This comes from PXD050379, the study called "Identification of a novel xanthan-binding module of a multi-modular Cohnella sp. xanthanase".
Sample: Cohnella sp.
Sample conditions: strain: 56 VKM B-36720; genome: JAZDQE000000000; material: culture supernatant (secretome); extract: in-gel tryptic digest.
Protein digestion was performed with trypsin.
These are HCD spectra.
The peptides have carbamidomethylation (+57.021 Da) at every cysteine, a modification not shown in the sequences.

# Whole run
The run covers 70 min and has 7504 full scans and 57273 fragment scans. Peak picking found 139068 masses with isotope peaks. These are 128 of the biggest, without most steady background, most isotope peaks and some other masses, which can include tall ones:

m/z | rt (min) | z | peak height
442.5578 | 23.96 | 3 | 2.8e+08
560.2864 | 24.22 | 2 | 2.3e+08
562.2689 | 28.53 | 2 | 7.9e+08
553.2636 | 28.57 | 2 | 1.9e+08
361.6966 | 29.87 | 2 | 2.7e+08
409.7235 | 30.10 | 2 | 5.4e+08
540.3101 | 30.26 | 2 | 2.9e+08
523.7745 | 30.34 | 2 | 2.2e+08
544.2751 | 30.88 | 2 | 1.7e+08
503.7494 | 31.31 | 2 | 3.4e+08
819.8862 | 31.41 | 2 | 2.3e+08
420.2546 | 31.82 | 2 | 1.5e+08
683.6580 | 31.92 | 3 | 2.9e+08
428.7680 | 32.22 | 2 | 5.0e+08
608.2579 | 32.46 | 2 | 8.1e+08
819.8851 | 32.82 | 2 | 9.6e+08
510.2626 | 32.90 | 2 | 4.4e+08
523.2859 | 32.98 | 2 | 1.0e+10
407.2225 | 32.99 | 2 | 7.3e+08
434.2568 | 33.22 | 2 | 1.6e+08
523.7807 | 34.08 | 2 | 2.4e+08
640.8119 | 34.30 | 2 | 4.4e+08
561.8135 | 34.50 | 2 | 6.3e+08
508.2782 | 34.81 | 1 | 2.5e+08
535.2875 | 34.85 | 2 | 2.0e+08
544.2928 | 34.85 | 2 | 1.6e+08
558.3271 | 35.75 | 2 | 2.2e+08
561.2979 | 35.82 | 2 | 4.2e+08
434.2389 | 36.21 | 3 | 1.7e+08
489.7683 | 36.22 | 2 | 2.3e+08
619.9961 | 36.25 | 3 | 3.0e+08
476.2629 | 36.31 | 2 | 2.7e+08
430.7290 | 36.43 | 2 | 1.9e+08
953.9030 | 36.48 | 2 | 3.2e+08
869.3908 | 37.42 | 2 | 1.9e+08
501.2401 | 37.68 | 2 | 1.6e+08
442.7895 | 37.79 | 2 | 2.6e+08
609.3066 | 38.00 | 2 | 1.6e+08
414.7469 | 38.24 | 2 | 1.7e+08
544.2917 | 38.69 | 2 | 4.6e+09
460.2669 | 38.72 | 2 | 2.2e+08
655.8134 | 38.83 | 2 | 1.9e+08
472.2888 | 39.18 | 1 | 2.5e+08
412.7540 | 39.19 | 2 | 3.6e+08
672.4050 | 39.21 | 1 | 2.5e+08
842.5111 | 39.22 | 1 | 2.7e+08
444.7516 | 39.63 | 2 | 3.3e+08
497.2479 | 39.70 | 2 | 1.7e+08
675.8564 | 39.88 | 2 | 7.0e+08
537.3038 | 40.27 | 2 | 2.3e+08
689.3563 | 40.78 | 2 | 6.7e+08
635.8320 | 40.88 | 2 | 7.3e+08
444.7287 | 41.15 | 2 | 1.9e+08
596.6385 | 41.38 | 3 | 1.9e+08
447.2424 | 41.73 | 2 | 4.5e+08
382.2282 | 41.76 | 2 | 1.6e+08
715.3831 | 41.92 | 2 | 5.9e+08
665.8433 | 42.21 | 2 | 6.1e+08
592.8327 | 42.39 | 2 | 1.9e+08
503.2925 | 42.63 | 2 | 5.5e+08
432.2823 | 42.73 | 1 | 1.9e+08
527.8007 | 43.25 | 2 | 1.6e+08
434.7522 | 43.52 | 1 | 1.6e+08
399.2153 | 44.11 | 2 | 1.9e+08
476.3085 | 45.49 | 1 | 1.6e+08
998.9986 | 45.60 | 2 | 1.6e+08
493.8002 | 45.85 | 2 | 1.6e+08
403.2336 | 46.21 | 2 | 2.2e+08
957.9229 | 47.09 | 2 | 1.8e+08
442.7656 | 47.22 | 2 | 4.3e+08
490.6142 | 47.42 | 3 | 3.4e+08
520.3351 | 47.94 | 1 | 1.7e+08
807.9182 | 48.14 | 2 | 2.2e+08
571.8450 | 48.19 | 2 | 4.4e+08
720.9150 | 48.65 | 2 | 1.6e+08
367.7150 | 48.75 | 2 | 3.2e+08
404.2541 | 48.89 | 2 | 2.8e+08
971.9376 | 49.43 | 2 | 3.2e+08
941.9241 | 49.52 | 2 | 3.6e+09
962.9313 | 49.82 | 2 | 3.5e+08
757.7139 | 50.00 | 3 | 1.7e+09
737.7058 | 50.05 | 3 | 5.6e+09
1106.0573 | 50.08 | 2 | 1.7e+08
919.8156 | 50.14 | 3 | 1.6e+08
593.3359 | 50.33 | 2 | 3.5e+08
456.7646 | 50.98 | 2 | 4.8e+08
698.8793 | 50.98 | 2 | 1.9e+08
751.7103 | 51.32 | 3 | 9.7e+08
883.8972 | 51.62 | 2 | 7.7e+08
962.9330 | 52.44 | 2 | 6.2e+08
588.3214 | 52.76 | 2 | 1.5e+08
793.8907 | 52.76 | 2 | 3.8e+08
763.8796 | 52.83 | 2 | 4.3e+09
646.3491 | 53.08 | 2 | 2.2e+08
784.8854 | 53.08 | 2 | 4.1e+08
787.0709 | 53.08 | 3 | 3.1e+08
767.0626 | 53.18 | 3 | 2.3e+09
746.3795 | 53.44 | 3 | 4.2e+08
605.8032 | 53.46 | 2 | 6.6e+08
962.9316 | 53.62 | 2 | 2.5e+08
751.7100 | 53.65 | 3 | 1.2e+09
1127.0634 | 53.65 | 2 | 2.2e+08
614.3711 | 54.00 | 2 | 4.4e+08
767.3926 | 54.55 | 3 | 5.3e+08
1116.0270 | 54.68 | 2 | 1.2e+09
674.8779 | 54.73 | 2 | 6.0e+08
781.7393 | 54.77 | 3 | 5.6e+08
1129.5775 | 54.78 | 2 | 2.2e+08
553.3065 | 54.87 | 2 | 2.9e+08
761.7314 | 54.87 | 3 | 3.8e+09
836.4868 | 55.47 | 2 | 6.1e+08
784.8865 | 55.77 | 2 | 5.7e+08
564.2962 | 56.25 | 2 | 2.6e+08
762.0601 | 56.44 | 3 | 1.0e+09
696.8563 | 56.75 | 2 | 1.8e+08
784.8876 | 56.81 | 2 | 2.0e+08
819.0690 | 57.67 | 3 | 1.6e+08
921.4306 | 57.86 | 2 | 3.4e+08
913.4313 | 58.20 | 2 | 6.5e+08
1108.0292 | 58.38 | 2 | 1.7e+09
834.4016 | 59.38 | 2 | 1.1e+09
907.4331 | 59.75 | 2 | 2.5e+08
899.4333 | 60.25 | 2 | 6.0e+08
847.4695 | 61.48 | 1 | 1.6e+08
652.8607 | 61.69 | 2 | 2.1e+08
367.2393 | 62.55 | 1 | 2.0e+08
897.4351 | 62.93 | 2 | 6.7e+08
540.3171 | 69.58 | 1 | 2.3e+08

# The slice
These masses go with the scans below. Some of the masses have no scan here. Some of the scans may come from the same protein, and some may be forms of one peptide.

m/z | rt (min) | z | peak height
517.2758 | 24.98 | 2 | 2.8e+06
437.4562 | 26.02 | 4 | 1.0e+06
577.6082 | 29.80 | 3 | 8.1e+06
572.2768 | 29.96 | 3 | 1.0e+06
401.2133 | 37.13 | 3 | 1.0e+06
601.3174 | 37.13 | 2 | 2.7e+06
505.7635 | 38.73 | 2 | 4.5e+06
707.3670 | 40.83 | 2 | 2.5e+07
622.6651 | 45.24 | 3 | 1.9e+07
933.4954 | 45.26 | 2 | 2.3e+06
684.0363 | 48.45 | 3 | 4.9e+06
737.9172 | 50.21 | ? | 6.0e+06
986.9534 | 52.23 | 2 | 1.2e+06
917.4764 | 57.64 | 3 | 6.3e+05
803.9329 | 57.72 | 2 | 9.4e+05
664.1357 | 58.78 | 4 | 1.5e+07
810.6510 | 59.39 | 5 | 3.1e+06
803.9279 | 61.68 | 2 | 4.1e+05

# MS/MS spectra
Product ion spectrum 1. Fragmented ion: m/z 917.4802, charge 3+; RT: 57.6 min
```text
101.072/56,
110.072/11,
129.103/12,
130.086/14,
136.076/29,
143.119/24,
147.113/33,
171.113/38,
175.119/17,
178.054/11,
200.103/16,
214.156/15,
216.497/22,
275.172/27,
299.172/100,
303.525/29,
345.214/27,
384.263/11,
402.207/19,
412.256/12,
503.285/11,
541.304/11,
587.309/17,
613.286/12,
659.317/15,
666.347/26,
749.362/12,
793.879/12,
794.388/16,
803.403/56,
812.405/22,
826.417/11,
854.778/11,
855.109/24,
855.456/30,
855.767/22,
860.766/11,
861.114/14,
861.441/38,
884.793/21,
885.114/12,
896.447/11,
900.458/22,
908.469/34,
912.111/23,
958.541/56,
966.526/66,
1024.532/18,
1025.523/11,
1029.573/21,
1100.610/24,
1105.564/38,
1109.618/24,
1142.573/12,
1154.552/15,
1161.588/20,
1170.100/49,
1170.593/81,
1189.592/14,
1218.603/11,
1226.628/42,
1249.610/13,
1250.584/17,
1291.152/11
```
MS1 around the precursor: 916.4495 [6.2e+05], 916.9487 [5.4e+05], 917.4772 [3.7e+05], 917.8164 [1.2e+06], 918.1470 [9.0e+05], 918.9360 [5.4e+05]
Labelled peaks:
y1: 147.113
y3: 275.172
y5: 503.285
y6: 666.347
y7: 803.403
y7²⁺: 402.207
y9: 1029.573
y10: 1100.610
y17²⁺: 966.526
y19²⁺: 1105.564
y20²⁺: 1170.100
y21²⁺: 1226.628
b2: 171.113
b3: 299.172
b4: 412.256
b5: 541.304
b15²⁺: 861.441
y1-H2O: 129.103
y1-NH3: 130.086
y20-NH3²⁺: 1161.588
a2: 143.119
a4: 384.263
AQ internal: 200.103
imm. Q: 101.072
imm. H: 110.072
imm. Y: 136.076
y20²⁺ 13C: 1170.593
Proposed sequence: VAQIEYDPNRTSYIALIHYLDGAK
Chance of being right: 0.99

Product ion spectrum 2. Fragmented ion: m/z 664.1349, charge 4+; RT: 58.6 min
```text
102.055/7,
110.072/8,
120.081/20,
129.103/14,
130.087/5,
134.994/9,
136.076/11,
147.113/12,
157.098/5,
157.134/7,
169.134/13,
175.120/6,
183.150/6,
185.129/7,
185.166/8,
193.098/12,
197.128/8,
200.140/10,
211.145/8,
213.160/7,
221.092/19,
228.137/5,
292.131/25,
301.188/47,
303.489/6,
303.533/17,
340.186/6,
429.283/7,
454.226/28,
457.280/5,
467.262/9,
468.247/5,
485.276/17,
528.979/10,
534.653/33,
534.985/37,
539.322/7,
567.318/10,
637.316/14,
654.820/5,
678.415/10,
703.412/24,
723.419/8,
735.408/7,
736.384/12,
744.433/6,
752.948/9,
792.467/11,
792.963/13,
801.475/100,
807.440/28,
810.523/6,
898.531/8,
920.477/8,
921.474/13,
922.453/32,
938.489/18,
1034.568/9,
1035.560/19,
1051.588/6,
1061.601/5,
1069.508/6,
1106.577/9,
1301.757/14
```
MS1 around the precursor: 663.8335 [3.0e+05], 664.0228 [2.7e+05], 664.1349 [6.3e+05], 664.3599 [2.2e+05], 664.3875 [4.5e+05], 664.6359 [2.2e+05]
Labelled peaks:
y1: 147.113
y3: 301.188
y4: 429.283
y8: 898.531
y13²⁺: 703.412
y14²⁺: 752.948
y15²⁺: 801.475
y15³⁺: 534.653
y20³⁺: 723.419
b2: 157.098
b5: 485.276
b9: 938.489
b10: 1051.588
y1-NH3: 130.087
y14-NH3²⁺: 744.433
y15-H2O²⁺: 792.467
y15-NH3²⁺: 792.963
b5-H2O: 467.262
b5-NH3: 468.247
b9-H2O: 920.477
b9-NH3: 921.474
b10-NH3: 1034.568
a2: 129.103
a5: 457.280
PV-CO internal: 169.134
LP-CO internal: 183.150
VI-CO internal: 185.166
PV internal: 197.128
NI-CO internal: 200.140
LP internal: 211.145
VI internal: 213.160
NI internal: 228.137
PLE internal: 340.186
PLENI internal: 567.318
imm. E: 102.055
imm. H: 110.072
y15³⁺ 13C: 534.985
Proposed sequence: VGNTLPLENIPVGTVIHNIELKPGK as its M+1 isotope
Chance of being right: 0.90

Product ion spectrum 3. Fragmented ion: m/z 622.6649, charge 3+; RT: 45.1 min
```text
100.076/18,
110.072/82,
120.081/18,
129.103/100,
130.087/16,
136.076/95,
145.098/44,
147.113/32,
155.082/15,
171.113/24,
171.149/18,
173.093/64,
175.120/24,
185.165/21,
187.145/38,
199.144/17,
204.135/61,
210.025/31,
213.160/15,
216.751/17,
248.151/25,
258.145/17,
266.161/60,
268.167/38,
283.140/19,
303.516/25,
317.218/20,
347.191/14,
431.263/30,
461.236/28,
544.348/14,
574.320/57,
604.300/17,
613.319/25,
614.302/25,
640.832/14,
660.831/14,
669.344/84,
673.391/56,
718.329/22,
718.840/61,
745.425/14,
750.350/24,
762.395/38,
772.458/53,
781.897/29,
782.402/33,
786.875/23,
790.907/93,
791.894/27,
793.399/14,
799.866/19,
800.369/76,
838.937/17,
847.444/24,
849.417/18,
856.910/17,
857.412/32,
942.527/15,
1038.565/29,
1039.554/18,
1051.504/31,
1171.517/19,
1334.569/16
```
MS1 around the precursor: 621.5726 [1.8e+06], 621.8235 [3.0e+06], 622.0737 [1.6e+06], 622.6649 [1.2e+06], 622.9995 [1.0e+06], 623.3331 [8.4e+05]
Labelled peaks:
y1: 147.113
y2: 204.135
y3: 317.218
y4: 431.263
y5: 544.348
y9: 1038.565
y11²⁺: 640.832
y12²⁺: 669.344
y14²⁺: 762.395
y15²⁺: 790.907
y16²⁺: 847.444
b2: 173.093
y1-H2O: 129.103
y1-NH3: 130.087
y12-NH3²⁺: 660.831
y15-H2O²⁺: 781.897
y15-NH3²⁺: 782.402
y16-NH3²⁺: 838.937
b2-H2O: 155.082
b3-H2O: 268.167
a2: 145.098
IGS internal: 258.145
imm. H: 110.072
Proposed sequence: ATIGSVGNQDHELINIGK
Chance of being right: 0.98

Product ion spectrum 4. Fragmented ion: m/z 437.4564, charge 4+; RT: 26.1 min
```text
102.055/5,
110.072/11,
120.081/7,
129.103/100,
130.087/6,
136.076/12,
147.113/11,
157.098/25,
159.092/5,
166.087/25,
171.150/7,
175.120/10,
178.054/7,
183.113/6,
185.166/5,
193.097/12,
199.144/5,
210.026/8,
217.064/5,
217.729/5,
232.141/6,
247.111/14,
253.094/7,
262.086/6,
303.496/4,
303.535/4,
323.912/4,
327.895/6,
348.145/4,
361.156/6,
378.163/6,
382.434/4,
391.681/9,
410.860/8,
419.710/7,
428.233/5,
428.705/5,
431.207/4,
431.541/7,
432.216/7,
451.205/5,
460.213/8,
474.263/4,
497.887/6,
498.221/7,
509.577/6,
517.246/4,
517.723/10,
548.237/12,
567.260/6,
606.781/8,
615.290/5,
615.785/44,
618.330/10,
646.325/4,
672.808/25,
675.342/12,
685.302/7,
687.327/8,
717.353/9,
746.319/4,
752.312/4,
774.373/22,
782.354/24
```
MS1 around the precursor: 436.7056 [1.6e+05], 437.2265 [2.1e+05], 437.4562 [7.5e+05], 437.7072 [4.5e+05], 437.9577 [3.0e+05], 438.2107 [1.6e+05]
Labelled peaks:
y1: 175.120
y2: 232.141
y7: 685.302
y8: 782.354
y8²⁺: 391.681
y9²⁺: 460.213
y10²⁺: 517.723
y11²⁺: 567.260
y12²⁺: 615.785
y12³⁺: 410.860
y13²⁺: 672.808
y14²⁺: 746.319
y14³⁺: 497.887
b2: 157.098
b5: 517.246
y9-H2O²⁺: 451.205
y12-H2O²⁺: 606.781
a2: 129.103
VV-CO internal: 171.150
VV internal: 199.144
VM(+15.99) internal: 247.111
DH internal: 253.094
M(+15.99)N internal: 262.086
VM(+15.99)N internal: 361.156
imm. E: 102.055
imm. H: 110.072
y14³⁺ 13C: 498.221
Proposed sequence: GVVM(+15.99)NPVDHPH(+15.99)GGGEGR
Chance of being right: 0.45
Alternative assignments: another sequence or form 0.55

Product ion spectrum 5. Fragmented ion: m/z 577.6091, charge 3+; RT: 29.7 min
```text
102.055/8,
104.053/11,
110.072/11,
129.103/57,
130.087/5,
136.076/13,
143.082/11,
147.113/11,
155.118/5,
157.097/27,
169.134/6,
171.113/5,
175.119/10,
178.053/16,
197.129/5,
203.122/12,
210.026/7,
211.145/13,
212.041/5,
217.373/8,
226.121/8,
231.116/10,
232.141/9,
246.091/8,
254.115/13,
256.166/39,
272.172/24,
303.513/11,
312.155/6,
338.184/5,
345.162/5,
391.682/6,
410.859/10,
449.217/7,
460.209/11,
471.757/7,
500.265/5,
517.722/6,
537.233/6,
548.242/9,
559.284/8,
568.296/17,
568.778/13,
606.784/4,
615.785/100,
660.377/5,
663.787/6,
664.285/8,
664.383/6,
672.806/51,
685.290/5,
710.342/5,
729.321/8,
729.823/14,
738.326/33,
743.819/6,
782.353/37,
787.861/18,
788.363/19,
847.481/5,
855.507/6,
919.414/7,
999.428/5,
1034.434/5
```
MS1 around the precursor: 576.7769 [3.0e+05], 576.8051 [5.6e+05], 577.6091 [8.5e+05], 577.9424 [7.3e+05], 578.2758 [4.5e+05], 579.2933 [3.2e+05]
Labelled peaks: none
Proposed sequence: no peptide assigned

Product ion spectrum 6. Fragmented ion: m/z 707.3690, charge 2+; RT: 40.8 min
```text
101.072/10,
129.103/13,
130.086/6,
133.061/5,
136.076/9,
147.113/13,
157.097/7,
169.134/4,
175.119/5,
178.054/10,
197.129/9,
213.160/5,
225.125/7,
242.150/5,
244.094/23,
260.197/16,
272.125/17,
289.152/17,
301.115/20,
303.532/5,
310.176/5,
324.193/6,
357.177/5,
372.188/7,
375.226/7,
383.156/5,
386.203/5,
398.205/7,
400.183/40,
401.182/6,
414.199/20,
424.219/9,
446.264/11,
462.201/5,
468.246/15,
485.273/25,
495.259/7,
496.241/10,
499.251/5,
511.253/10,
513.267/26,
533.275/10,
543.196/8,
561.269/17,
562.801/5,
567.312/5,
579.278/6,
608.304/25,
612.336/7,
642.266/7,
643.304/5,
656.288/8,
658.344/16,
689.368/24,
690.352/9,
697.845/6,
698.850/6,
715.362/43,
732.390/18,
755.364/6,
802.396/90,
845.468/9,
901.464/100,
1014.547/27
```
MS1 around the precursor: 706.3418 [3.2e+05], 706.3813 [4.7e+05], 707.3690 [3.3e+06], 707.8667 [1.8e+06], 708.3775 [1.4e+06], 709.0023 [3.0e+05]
Labelled peaks:
y1: 147.113
y2: 260.197
y3: 375.226
y4: 446.264
y6: 658.344
y7: 715.362
y8: 802.396
y9: 901.464
y10: 1014.547
b2: 157.097
b3: 272.125
b4: 400.183
b5: 513.267
b6: 612.336
y1-NH3: 130.086
y11-H2O²⁺: 562.801
b4-NH3: 383.156
b5-H2O: 495.259
b5-NH3: 496.241
a2: 129.103
a4: 372.188
a5: 485.273
p-NH3²⁺: 698.850
IV internal: 213.160
QI internal: 242.150
DQ internal: 244.094
GDQ internal: 301.115
DQI internal: 357.177
GDQI internal: 414.199
imm. Q: 101.072
Proposed sequence: VGDQIVSGPDADIK
Chance of being right: 0.99

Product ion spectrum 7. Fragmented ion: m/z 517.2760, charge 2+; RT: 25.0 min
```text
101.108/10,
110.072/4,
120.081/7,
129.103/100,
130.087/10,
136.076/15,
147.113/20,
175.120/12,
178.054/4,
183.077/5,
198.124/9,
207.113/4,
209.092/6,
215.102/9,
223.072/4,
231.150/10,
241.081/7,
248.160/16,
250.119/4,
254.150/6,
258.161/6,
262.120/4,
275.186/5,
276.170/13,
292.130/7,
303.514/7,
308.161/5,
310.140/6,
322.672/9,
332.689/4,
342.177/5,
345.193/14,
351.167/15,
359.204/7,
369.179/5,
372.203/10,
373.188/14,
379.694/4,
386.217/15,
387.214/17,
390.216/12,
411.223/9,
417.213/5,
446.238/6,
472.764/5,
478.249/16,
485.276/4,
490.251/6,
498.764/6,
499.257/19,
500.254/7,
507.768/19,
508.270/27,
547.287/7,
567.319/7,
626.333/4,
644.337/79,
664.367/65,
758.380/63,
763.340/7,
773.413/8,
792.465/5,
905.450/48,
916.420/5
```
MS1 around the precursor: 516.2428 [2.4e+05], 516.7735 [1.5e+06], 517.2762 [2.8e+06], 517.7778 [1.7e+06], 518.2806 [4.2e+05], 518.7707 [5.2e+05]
Labelled peaks:
y1: 175.120
y3: 359.204
y4: 446.238
y5: 547.287
y6: 644.337
y6²⁺: 322.672
y7: 758.380
y7²⁺: 379.694
y8: 905.450
b2: 276.170
b3: 390.216
y3-NH3: 342.177
y6-H2O: 626.333
b2-H2O: 258.161
b3-H2O: 372.203
b3-NH3: 373.188
a1: 101.108
p-H2O²⁺: 508.270
imm. F: 120.081
Proposed sequence: KFNPTSPSR
Chance of being right: 0.99

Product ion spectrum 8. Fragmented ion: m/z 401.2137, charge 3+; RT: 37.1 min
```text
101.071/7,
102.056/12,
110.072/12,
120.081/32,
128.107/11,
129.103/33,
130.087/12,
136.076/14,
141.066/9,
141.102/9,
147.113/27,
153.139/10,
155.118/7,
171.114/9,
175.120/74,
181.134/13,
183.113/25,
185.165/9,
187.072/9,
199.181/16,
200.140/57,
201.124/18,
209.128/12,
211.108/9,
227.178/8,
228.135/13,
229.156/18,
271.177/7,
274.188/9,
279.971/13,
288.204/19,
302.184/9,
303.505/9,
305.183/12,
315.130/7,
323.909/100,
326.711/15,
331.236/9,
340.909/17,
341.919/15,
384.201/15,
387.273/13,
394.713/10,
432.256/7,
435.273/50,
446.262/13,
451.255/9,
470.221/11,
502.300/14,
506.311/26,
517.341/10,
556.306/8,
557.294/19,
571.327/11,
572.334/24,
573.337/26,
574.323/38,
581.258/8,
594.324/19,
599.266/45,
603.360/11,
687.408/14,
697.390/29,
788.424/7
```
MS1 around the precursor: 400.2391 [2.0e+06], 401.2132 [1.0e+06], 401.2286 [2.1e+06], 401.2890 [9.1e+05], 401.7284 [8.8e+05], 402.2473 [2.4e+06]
Labelled peaks:
y1: 175.120
y2: 288.204
y3: 435.273
y4: 506.311
y5: 603.360
y5²⁺: 302.184
b4: 470.221
b5: 599.266
y2-NH3: 271.177
b2-NH3: 209.128
b5-H2O: 581.258
imm. E: 102.056
imm. F: 120.081
Proposed sequence: KPEDEPAFIR
Chance of being right: 0.99

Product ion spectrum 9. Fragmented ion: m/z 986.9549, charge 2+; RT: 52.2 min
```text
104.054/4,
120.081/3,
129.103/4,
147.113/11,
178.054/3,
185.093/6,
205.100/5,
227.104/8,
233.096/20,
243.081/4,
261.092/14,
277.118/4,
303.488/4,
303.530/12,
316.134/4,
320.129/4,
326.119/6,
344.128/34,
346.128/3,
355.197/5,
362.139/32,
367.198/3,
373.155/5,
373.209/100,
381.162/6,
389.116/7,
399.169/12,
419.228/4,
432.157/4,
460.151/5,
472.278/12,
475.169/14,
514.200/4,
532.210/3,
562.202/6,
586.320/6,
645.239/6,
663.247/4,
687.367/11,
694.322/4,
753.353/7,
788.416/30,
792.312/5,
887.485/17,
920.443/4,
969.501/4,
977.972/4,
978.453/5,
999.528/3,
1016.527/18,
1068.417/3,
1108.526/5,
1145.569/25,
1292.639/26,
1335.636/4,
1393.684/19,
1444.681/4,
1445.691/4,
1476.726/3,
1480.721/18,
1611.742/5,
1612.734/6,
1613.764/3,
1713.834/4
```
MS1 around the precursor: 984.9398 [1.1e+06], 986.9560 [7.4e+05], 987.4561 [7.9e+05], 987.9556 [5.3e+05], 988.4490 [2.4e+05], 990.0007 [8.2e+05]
Labelled peaks:
y1: 147.113
y3: 373.209
y4: 472.278
y5: 586.320
y6: 687.367
y7: 788.416
y8: 887.485
y9: 1016.527
y10: 1145.569
y11: 1292.639
y12: 1393.684
y13: 1480.721
b2: 261.092
b3: 362.139
y1-H2O: 129.103
y3-H2O: 355.197
b2-H2O: 243.081
b3-H2O: 344.128
b4-H2O: 475.169
b5-H2O: 562.202
b6-H2O: 663.247
a2: 233.096
PE internal: 227.104
FE internal: 277.118
TMS internal: 320.129
imm. M: 104.054
imm. F: 120.081
Proposed sequence: EMTMSTFEEVTTNVPEK
Chance of being right: 0.99

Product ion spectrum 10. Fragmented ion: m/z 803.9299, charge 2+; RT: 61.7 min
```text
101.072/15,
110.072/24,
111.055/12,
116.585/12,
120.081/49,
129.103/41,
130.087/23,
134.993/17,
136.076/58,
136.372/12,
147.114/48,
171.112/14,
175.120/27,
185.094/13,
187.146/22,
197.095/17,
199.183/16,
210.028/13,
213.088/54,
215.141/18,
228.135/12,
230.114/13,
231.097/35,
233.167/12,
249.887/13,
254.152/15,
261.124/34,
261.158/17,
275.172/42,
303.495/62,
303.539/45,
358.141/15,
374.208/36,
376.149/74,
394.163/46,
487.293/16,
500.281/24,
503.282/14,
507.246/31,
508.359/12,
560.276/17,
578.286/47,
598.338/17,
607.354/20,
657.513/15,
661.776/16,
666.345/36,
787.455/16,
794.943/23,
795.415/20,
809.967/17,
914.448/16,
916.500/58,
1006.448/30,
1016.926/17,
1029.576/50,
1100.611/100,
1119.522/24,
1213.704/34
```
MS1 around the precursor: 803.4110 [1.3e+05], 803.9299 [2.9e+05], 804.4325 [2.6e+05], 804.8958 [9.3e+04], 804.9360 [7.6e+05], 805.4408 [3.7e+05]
Compared with scan 1, this peptide measures about 1143.57 Da lighter. Shared peaks include scan 1's y1, y3, y5, y6, y9 and y10.
Labelled peaks:
y1: 147.114
y3: 275.172
y5: 503.282
y6: 666.345
y8: 916.500
y9: 1029.576
y10: 1100.611
y11: 1213.704
y11²⁺: 607.354
b2: 231.097
b3: 394.163
b4: 507.246
b5: 578.286
y1-H2O: 129.103
y1-NH3: 130.087
y11-H2O²⁺: 598.338
b2-H2O: 213.088
b3-H2O: 376.149
b5-H2O: 560.276
p-NH3²⁺: 795.415
imm. H: 110.072
imm. Y: 136.076
Proposed sequence: (+42.01)-TSYIALIHYLDGAK
Chance of being right: 0.90

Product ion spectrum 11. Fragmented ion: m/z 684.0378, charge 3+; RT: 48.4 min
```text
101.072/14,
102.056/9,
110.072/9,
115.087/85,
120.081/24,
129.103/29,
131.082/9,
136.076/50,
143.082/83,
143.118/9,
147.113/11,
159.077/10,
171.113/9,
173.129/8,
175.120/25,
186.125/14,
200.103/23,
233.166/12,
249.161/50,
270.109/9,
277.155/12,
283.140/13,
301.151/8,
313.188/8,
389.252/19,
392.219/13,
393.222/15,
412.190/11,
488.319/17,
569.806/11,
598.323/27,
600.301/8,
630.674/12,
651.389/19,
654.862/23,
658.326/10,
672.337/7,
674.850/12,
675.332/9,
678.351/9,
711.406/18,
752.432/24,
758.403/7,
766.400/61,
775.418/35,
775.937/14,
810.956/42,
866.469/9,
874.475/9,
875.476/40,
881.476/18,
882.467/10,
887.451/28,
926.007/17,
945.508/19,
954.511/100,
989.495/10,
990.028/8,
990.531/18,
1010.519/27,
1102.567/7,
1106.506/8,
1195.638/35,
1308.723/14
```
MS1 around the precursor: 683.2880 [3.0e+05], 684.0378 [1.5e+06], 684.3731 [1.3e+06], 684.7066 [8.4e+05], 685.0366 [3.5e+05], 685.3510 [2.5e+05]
Labelled peaks:
y1: 175.120
y3: 389.252
y4: 488.319
y5: 651.389
y6: 752.432
y7: 881.476
y8: 1010.519
y9²⁺: 569.806
y10: 1195.638
y10²⁺: 598.323
y11: 1308.723
y11²⁺: 654.862
y12²⁺: 711.406
y14²⁺: 810.956
y15²⁺: 875.476
y16²⁺: 926.007
y17²⁺: 954.511
y18²⁺: 990.028
b2: 143.082
b3: 200.103
b4: 301.151
y3-H2O²⁺: 186.125
y15-H2O²⁺: 866.469
y17-H2O²⁺: 945.508
b4-H2O: 283.140
a2: 115.087
p-NH3³⁺: 678.351
GT-CO internal: 131.082
LG-CO internal: 143.118
GT internal: 159.077
LG internal: 171.113
AQL internal: 313.188
imm. Q: 101.072
imm. E: 102.056
imm. Y: 136.076
y18²⁺ 13C: 990.531
Proposed sequence: AAGTEAQLLGKEETYVTIR
Chance of being right: 0.99

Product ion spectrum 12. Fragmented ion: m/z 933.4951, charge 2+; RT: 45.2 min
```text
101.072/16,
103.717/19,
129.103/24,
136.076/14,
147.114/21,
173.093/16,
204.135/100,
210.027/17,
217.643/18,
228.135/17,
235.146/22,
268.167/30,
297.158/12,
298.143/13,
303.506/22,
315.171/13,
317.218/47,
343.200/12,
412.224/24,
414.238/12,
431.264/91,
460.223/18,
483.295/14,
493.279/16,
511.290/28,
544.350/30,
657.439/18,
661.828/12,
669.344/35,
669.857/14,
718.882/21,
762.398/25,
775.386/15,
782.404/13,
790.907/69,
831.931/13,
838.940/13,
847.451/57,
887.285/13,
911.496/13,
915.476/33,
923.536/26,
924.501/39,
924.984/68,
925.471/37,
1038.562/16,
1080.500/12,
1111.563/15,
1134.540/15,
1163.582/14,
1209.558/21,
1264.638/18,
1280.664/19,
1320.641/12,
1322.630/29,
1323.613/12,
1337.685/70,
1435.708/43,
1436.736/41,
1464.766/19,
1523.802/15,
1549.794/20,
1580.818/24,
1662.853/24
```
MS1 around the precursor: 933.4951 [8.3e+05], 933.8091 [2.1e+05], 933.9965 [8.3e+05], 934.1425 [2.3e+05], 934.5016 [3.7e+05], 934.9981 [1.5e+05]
Same neutral mass as scan 3, in a different charge state and at about the same time. Shared peaks include scan 3's y3, y4, y5, y9, y12²⁺, y14²⁺, y15²⁺ and y16²⁺.
Labelled peaks:
y1: 147.114
y2: 204.135
y3: 317.218
y4: 431.264
y5: 544.350
y6: 657.439
y8: 923.536
y9: 1038.562
y11: 1280.664
y12: 1337.685
y12²⁺: 669.344
y13²⁺: 718.882
y14: 1523.802
y14²⁺: 762.398
y15: 1580.818
y15²⁺: 790.907
y16²⁺: 847.451
b2: 173.093
b4: 343.200
b11: 1080.500
b12: 1209.558
b13: 1322.630
b13²⁺: 661.828
b14: 1435.708
b15²⁺: 775.386
b16: 1662.853
b16²⁺: 831.931
y1-H2O: 129.103
y4-NH3: 414.238
y15-NH3²⁺: 782.404
y16-NH3²⁺: 838.940
b3-H2O: 268.167
b5-H2O: 412.224
b6-H2O: 511.290
p-H2O²⁺: 924.501
p-NH3²⁺: 924.984
IN internal: 228.135
HELI internal: 493.279
imm. Q: 101.072
Proposed sequence: ATIGSVGNQDHELINIGK
Chance of being right: 0.99

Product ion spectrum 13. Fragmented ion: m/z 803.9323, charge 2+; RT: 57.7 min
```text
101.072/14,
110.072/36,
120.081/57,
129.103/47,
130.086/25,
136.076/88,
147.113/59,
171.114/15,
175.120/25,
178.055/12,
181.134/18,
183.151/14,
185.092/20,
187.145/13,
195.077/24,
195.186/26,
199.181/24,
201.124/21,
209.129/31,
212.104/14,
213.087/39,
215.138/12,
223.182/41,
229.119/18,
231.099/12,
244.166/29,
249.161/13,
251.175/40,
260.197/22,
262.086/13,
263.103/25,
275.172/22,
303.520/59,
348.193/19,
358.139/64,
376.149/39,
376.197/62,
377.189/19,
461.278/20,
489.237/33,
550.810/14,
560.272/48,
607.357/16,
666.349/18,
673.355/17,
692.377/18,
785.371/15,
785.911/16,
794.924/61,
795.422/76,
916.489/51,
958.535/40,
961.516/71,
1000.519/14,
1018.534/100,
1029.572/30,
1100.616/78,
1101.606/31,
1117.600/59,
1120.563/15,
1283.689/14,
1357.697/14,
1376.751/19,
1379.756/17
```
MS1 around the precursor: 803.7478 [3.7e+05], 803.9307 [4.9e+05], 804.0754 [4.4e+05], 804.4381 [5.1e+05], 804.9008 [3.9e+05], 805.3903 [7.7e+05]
Labelled peaks:
y1: 147.113
y3: 275.172
y6: 666.349
y8: 916.489
y9: 1029.572
y10: 1100.616
y10²⁺: 550.810
y11²⁺: 607.357
y12: 1376.751
b2: 231.099
y1-H2O: 129.103
y1-NH3: 130.086
y2-NH3: 201.124
b2-H2O: 213.087
b3-H2O: 376.149
b4-H2O: 489.237
b5-H2O: 560.272
b6-H2O: 673.355
p-H2O²⁺: 794.924
p-NH3²⁺: 795.422
YIA internal: 348.193
YIAL internal: 461.278
imm. H: 110.072
imm. Y: 136.076
Proposed sequence: (+42.01)-TSYIALIHYLDGAK
Chance of being right: 0.45
Alternative assignments: another sequence or form 0.55

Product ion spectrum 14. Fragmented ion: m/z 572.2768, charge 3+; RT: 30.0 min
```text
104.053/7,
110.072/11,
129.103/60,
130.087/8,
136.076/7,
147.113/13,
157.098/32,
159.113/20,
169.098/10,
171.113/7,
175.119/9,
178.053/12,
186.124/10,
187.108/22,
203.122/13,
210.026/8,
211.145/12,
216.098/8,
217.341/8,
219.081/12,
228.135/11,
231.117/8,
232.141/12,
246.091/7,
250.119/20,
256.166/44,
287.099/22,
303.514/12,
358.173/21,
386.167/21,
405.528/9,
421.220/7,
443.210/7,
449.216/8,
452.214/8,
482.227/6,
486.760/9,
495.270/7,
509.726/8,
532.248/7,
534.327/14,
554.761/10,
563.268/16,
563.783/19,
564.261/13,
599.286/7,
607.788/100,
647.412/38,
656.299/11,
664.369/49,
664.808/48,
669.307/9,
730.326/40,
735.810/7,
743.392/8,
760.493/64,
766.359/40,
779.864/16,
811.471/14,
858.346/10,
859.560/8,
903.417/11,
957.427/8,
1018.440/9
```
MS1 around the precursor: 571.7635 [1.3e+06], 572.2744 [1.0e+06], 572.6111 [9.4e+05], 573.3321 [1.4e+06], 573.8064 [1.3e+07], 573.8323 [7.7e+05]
Labelled peaks:
y1: 175.119
y2: 232.141
y6: 532.248
y7: 669.307
y8: 766.359
y9: 903.417
y9²⁺: 452.214
y10: 1018.440
y10²⁺: 509.726
y12²⁺: 607.788
y13²⁺: 664.808
y14²⁺: 730.326
y15²⁺: 779.864
b2: 157.098
b3: 256.166
y9-H2O²⁺: 443.210
y13-NH3²⁺: 656.299
a2: 129.103
VM-CO internal: 203.122
VM internal: 231.117
MN internal: 246.091
PVDH internal: 449.216
imm. M: 104.053
imm. H: 110.072
Proposed sequence: GVVMNPVDHPHGGGEGR
Chance of being right: 0.99

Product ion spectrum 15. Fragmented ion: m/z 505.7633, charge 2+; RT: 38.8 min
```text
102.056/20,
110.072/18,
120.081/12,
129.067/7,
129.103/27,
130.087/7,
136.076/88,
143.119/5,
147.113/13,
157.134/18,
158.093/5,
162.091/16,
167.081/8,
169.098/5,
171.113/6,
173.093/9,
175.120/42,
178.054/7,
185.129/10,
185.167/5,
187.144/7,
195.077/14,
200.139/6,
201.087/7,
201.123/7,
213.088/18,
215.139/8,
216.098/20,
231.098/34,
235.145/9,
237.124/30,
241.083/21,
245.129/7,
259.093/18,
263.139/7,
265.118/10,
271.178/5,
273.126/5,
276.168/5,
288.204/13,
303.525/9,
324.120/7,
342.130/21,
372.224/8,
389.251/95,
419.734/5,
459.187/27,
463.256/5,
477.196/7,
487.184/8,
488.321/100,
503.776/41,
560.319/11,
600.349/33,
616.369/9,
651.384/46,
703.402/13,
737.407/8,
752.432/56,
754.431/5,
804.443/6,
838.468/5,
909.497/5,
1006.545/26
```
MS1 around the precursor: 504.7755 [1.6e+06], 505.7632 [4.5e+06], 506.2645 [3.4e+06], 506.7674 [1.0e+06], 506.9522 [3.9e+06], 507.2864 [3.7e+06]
Against scan 11, this peptide measures about 1039.58 Da lighter. Recurring here: scan 11's y1, y3, y4, y5 and y6.
Labelled peaks:
y1: 175.120
y2: 288.204
y3: 389.251
y4: 488.321
y5: 651.384
y6: 752.432
b2: 259.093
y1-NH3: 158.093
y2-NH3: 271.178
y3-NH3: 372.224
b2-H2O: 241.083
b3-H2O: 342.130
a1: 102.056
a2: 231.098
TI-CO internal: 187.144
VT internal: 201.123
TI internal: 215.139
YV-CO internal: 235.145
TY-CO internal: 237.124
YV internal: 263.139
TY internal: 265.118
imm. Y: 136.076
Proposed sequence: EETYVTIR
Chance of being right: 0.99

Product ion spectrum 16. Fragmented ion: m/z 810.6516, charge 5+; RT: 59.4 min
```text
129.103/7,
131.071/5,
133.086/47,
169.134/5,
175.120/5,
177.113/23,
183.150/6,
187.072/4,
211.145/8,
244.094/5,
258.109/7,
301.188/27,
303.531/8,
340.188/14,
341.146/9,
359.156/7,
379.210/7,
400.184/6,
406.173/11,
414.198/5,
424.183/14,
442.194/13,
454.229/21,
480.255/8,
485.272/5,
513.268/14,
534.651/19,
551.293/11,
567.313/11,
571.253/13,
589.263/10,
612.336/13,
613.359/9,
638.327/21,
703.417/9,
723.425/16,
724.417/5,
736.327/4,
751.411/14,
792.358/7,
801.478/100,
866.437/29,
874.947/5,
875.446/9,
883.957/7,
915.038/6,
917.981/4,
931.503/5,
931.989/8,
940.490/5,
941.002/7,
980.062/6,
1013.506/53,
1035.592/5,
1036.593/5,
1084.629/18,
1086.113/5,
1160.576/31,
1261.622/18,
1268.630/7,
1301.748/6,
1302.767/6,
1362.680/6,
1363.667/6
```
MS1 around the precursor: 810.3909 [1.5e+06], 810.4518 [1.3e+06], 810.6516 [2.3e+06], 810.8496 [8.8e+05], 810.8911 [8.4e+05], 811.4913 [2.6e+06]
Labelled peaks:
y3: 301.188
y9: 1035.592
y13²⁺: 703.417
y15²⁺: 801.478
y15³⁺: 534.651
y17²⁺: 915.038
y20²⁺: 1084.629
y20³⁺: 723.425
b4: 400.184
b5: 513.268
b6: 612.336
b18²⁺: 883.957
b19²⁺: 940.490
b18-H2O²⁺: 874.947
b18-NH3²⁺: 875.446
b19-H2O²⁺: 931.503
b19-NH3²⁺: 931.989
a2: 129.103
a5: 485.272
PLE internal: 340.188
GPDA internal: 341.146
GDQI internal: 414.198
PLEN internal: 454.229
PLENI internal: 567.313
y9 13C: 1036.593
Proposed sequence: VGDQIVSGPDADIKVGNTLPLENIPVGTVIHNIELKPGK as its M+2 isotope
Chance of being right: 0.85
Alternative assignments: another sequence or form 0.15

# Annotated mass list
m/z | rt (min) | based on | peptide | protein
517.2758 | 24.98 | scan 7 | KFNPTSPSR | rplB
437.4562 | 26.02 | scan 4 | GVVM(+15.99)NPVDHPH(+15.99)GGGEGR (only a guess) | rplB, if the peptide is right
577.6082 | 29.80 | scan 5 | not assigned | -
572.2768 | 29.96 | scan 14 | GVVMNPVDHPHGGGEGR | rplB
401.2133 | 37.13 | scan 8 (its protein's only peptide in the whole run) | KPEDEPAFIR | DJ-1/PfpI/YhbO family deglycase/protease (A0ABT6TP51) (rests on one peptide)
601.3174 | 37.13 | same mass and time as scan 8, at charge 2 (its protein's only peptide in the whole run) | KPEDEPAFIR | DJ-1/PfpI/YhbO family deglycase/protease (A0ABT6TP51) (rests on one peptide)
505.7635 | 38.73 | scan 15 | EETYVTIR | rplB
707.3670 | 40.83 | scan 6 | VGDQIVSGPDADIK | rplB
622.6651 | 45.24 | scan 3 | ATIGSVGNQDHELINIGK | rplB
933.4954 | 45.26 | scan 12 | ATIGSVGNQDHELINIGK | rplB
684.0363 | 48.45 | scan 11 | AAGTEAQLLGKEETYVTIR | rplB
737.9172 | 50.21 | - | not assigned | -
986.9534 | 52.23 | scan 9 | EMTMSTFEEVTTNVPEK | rplB
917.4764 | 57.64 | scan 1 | VAQIEYDPNRTSYIALIHYLDGAK | rplB
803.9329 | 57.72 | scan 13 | (+42.01)-TSYIALIHYLDGAK (only a guess) | rplB, if the peptide is right
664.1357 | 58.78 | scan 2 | VGNTLPLENIPVGTVIHNIELKPGK as its M+1 isotope | rplB
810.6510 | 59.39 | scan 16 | VGDQIVSGPDADIKVGNTLPLENIPVGTVIHNIELKPGK as its M+2 isotope | rplB
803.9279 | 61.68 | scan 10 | (+42.01)-TSYIALIHYLDGAK | rplB

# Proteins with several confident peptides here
- Scans 1, 2, 3, 6, 7, 9, 10, 11, 12, 14, 15 and 16: 11 peptides of Large ribosomal subunit protein uL2 (rplB, A0ABT6T984, Cohnella hashimotonis). These scans cover residues 5-13, 15-31, 78-101, 112-150, 157-175, 190-207 and 222-238 of its 275 residues. Scans 4 and 13 may belong here too.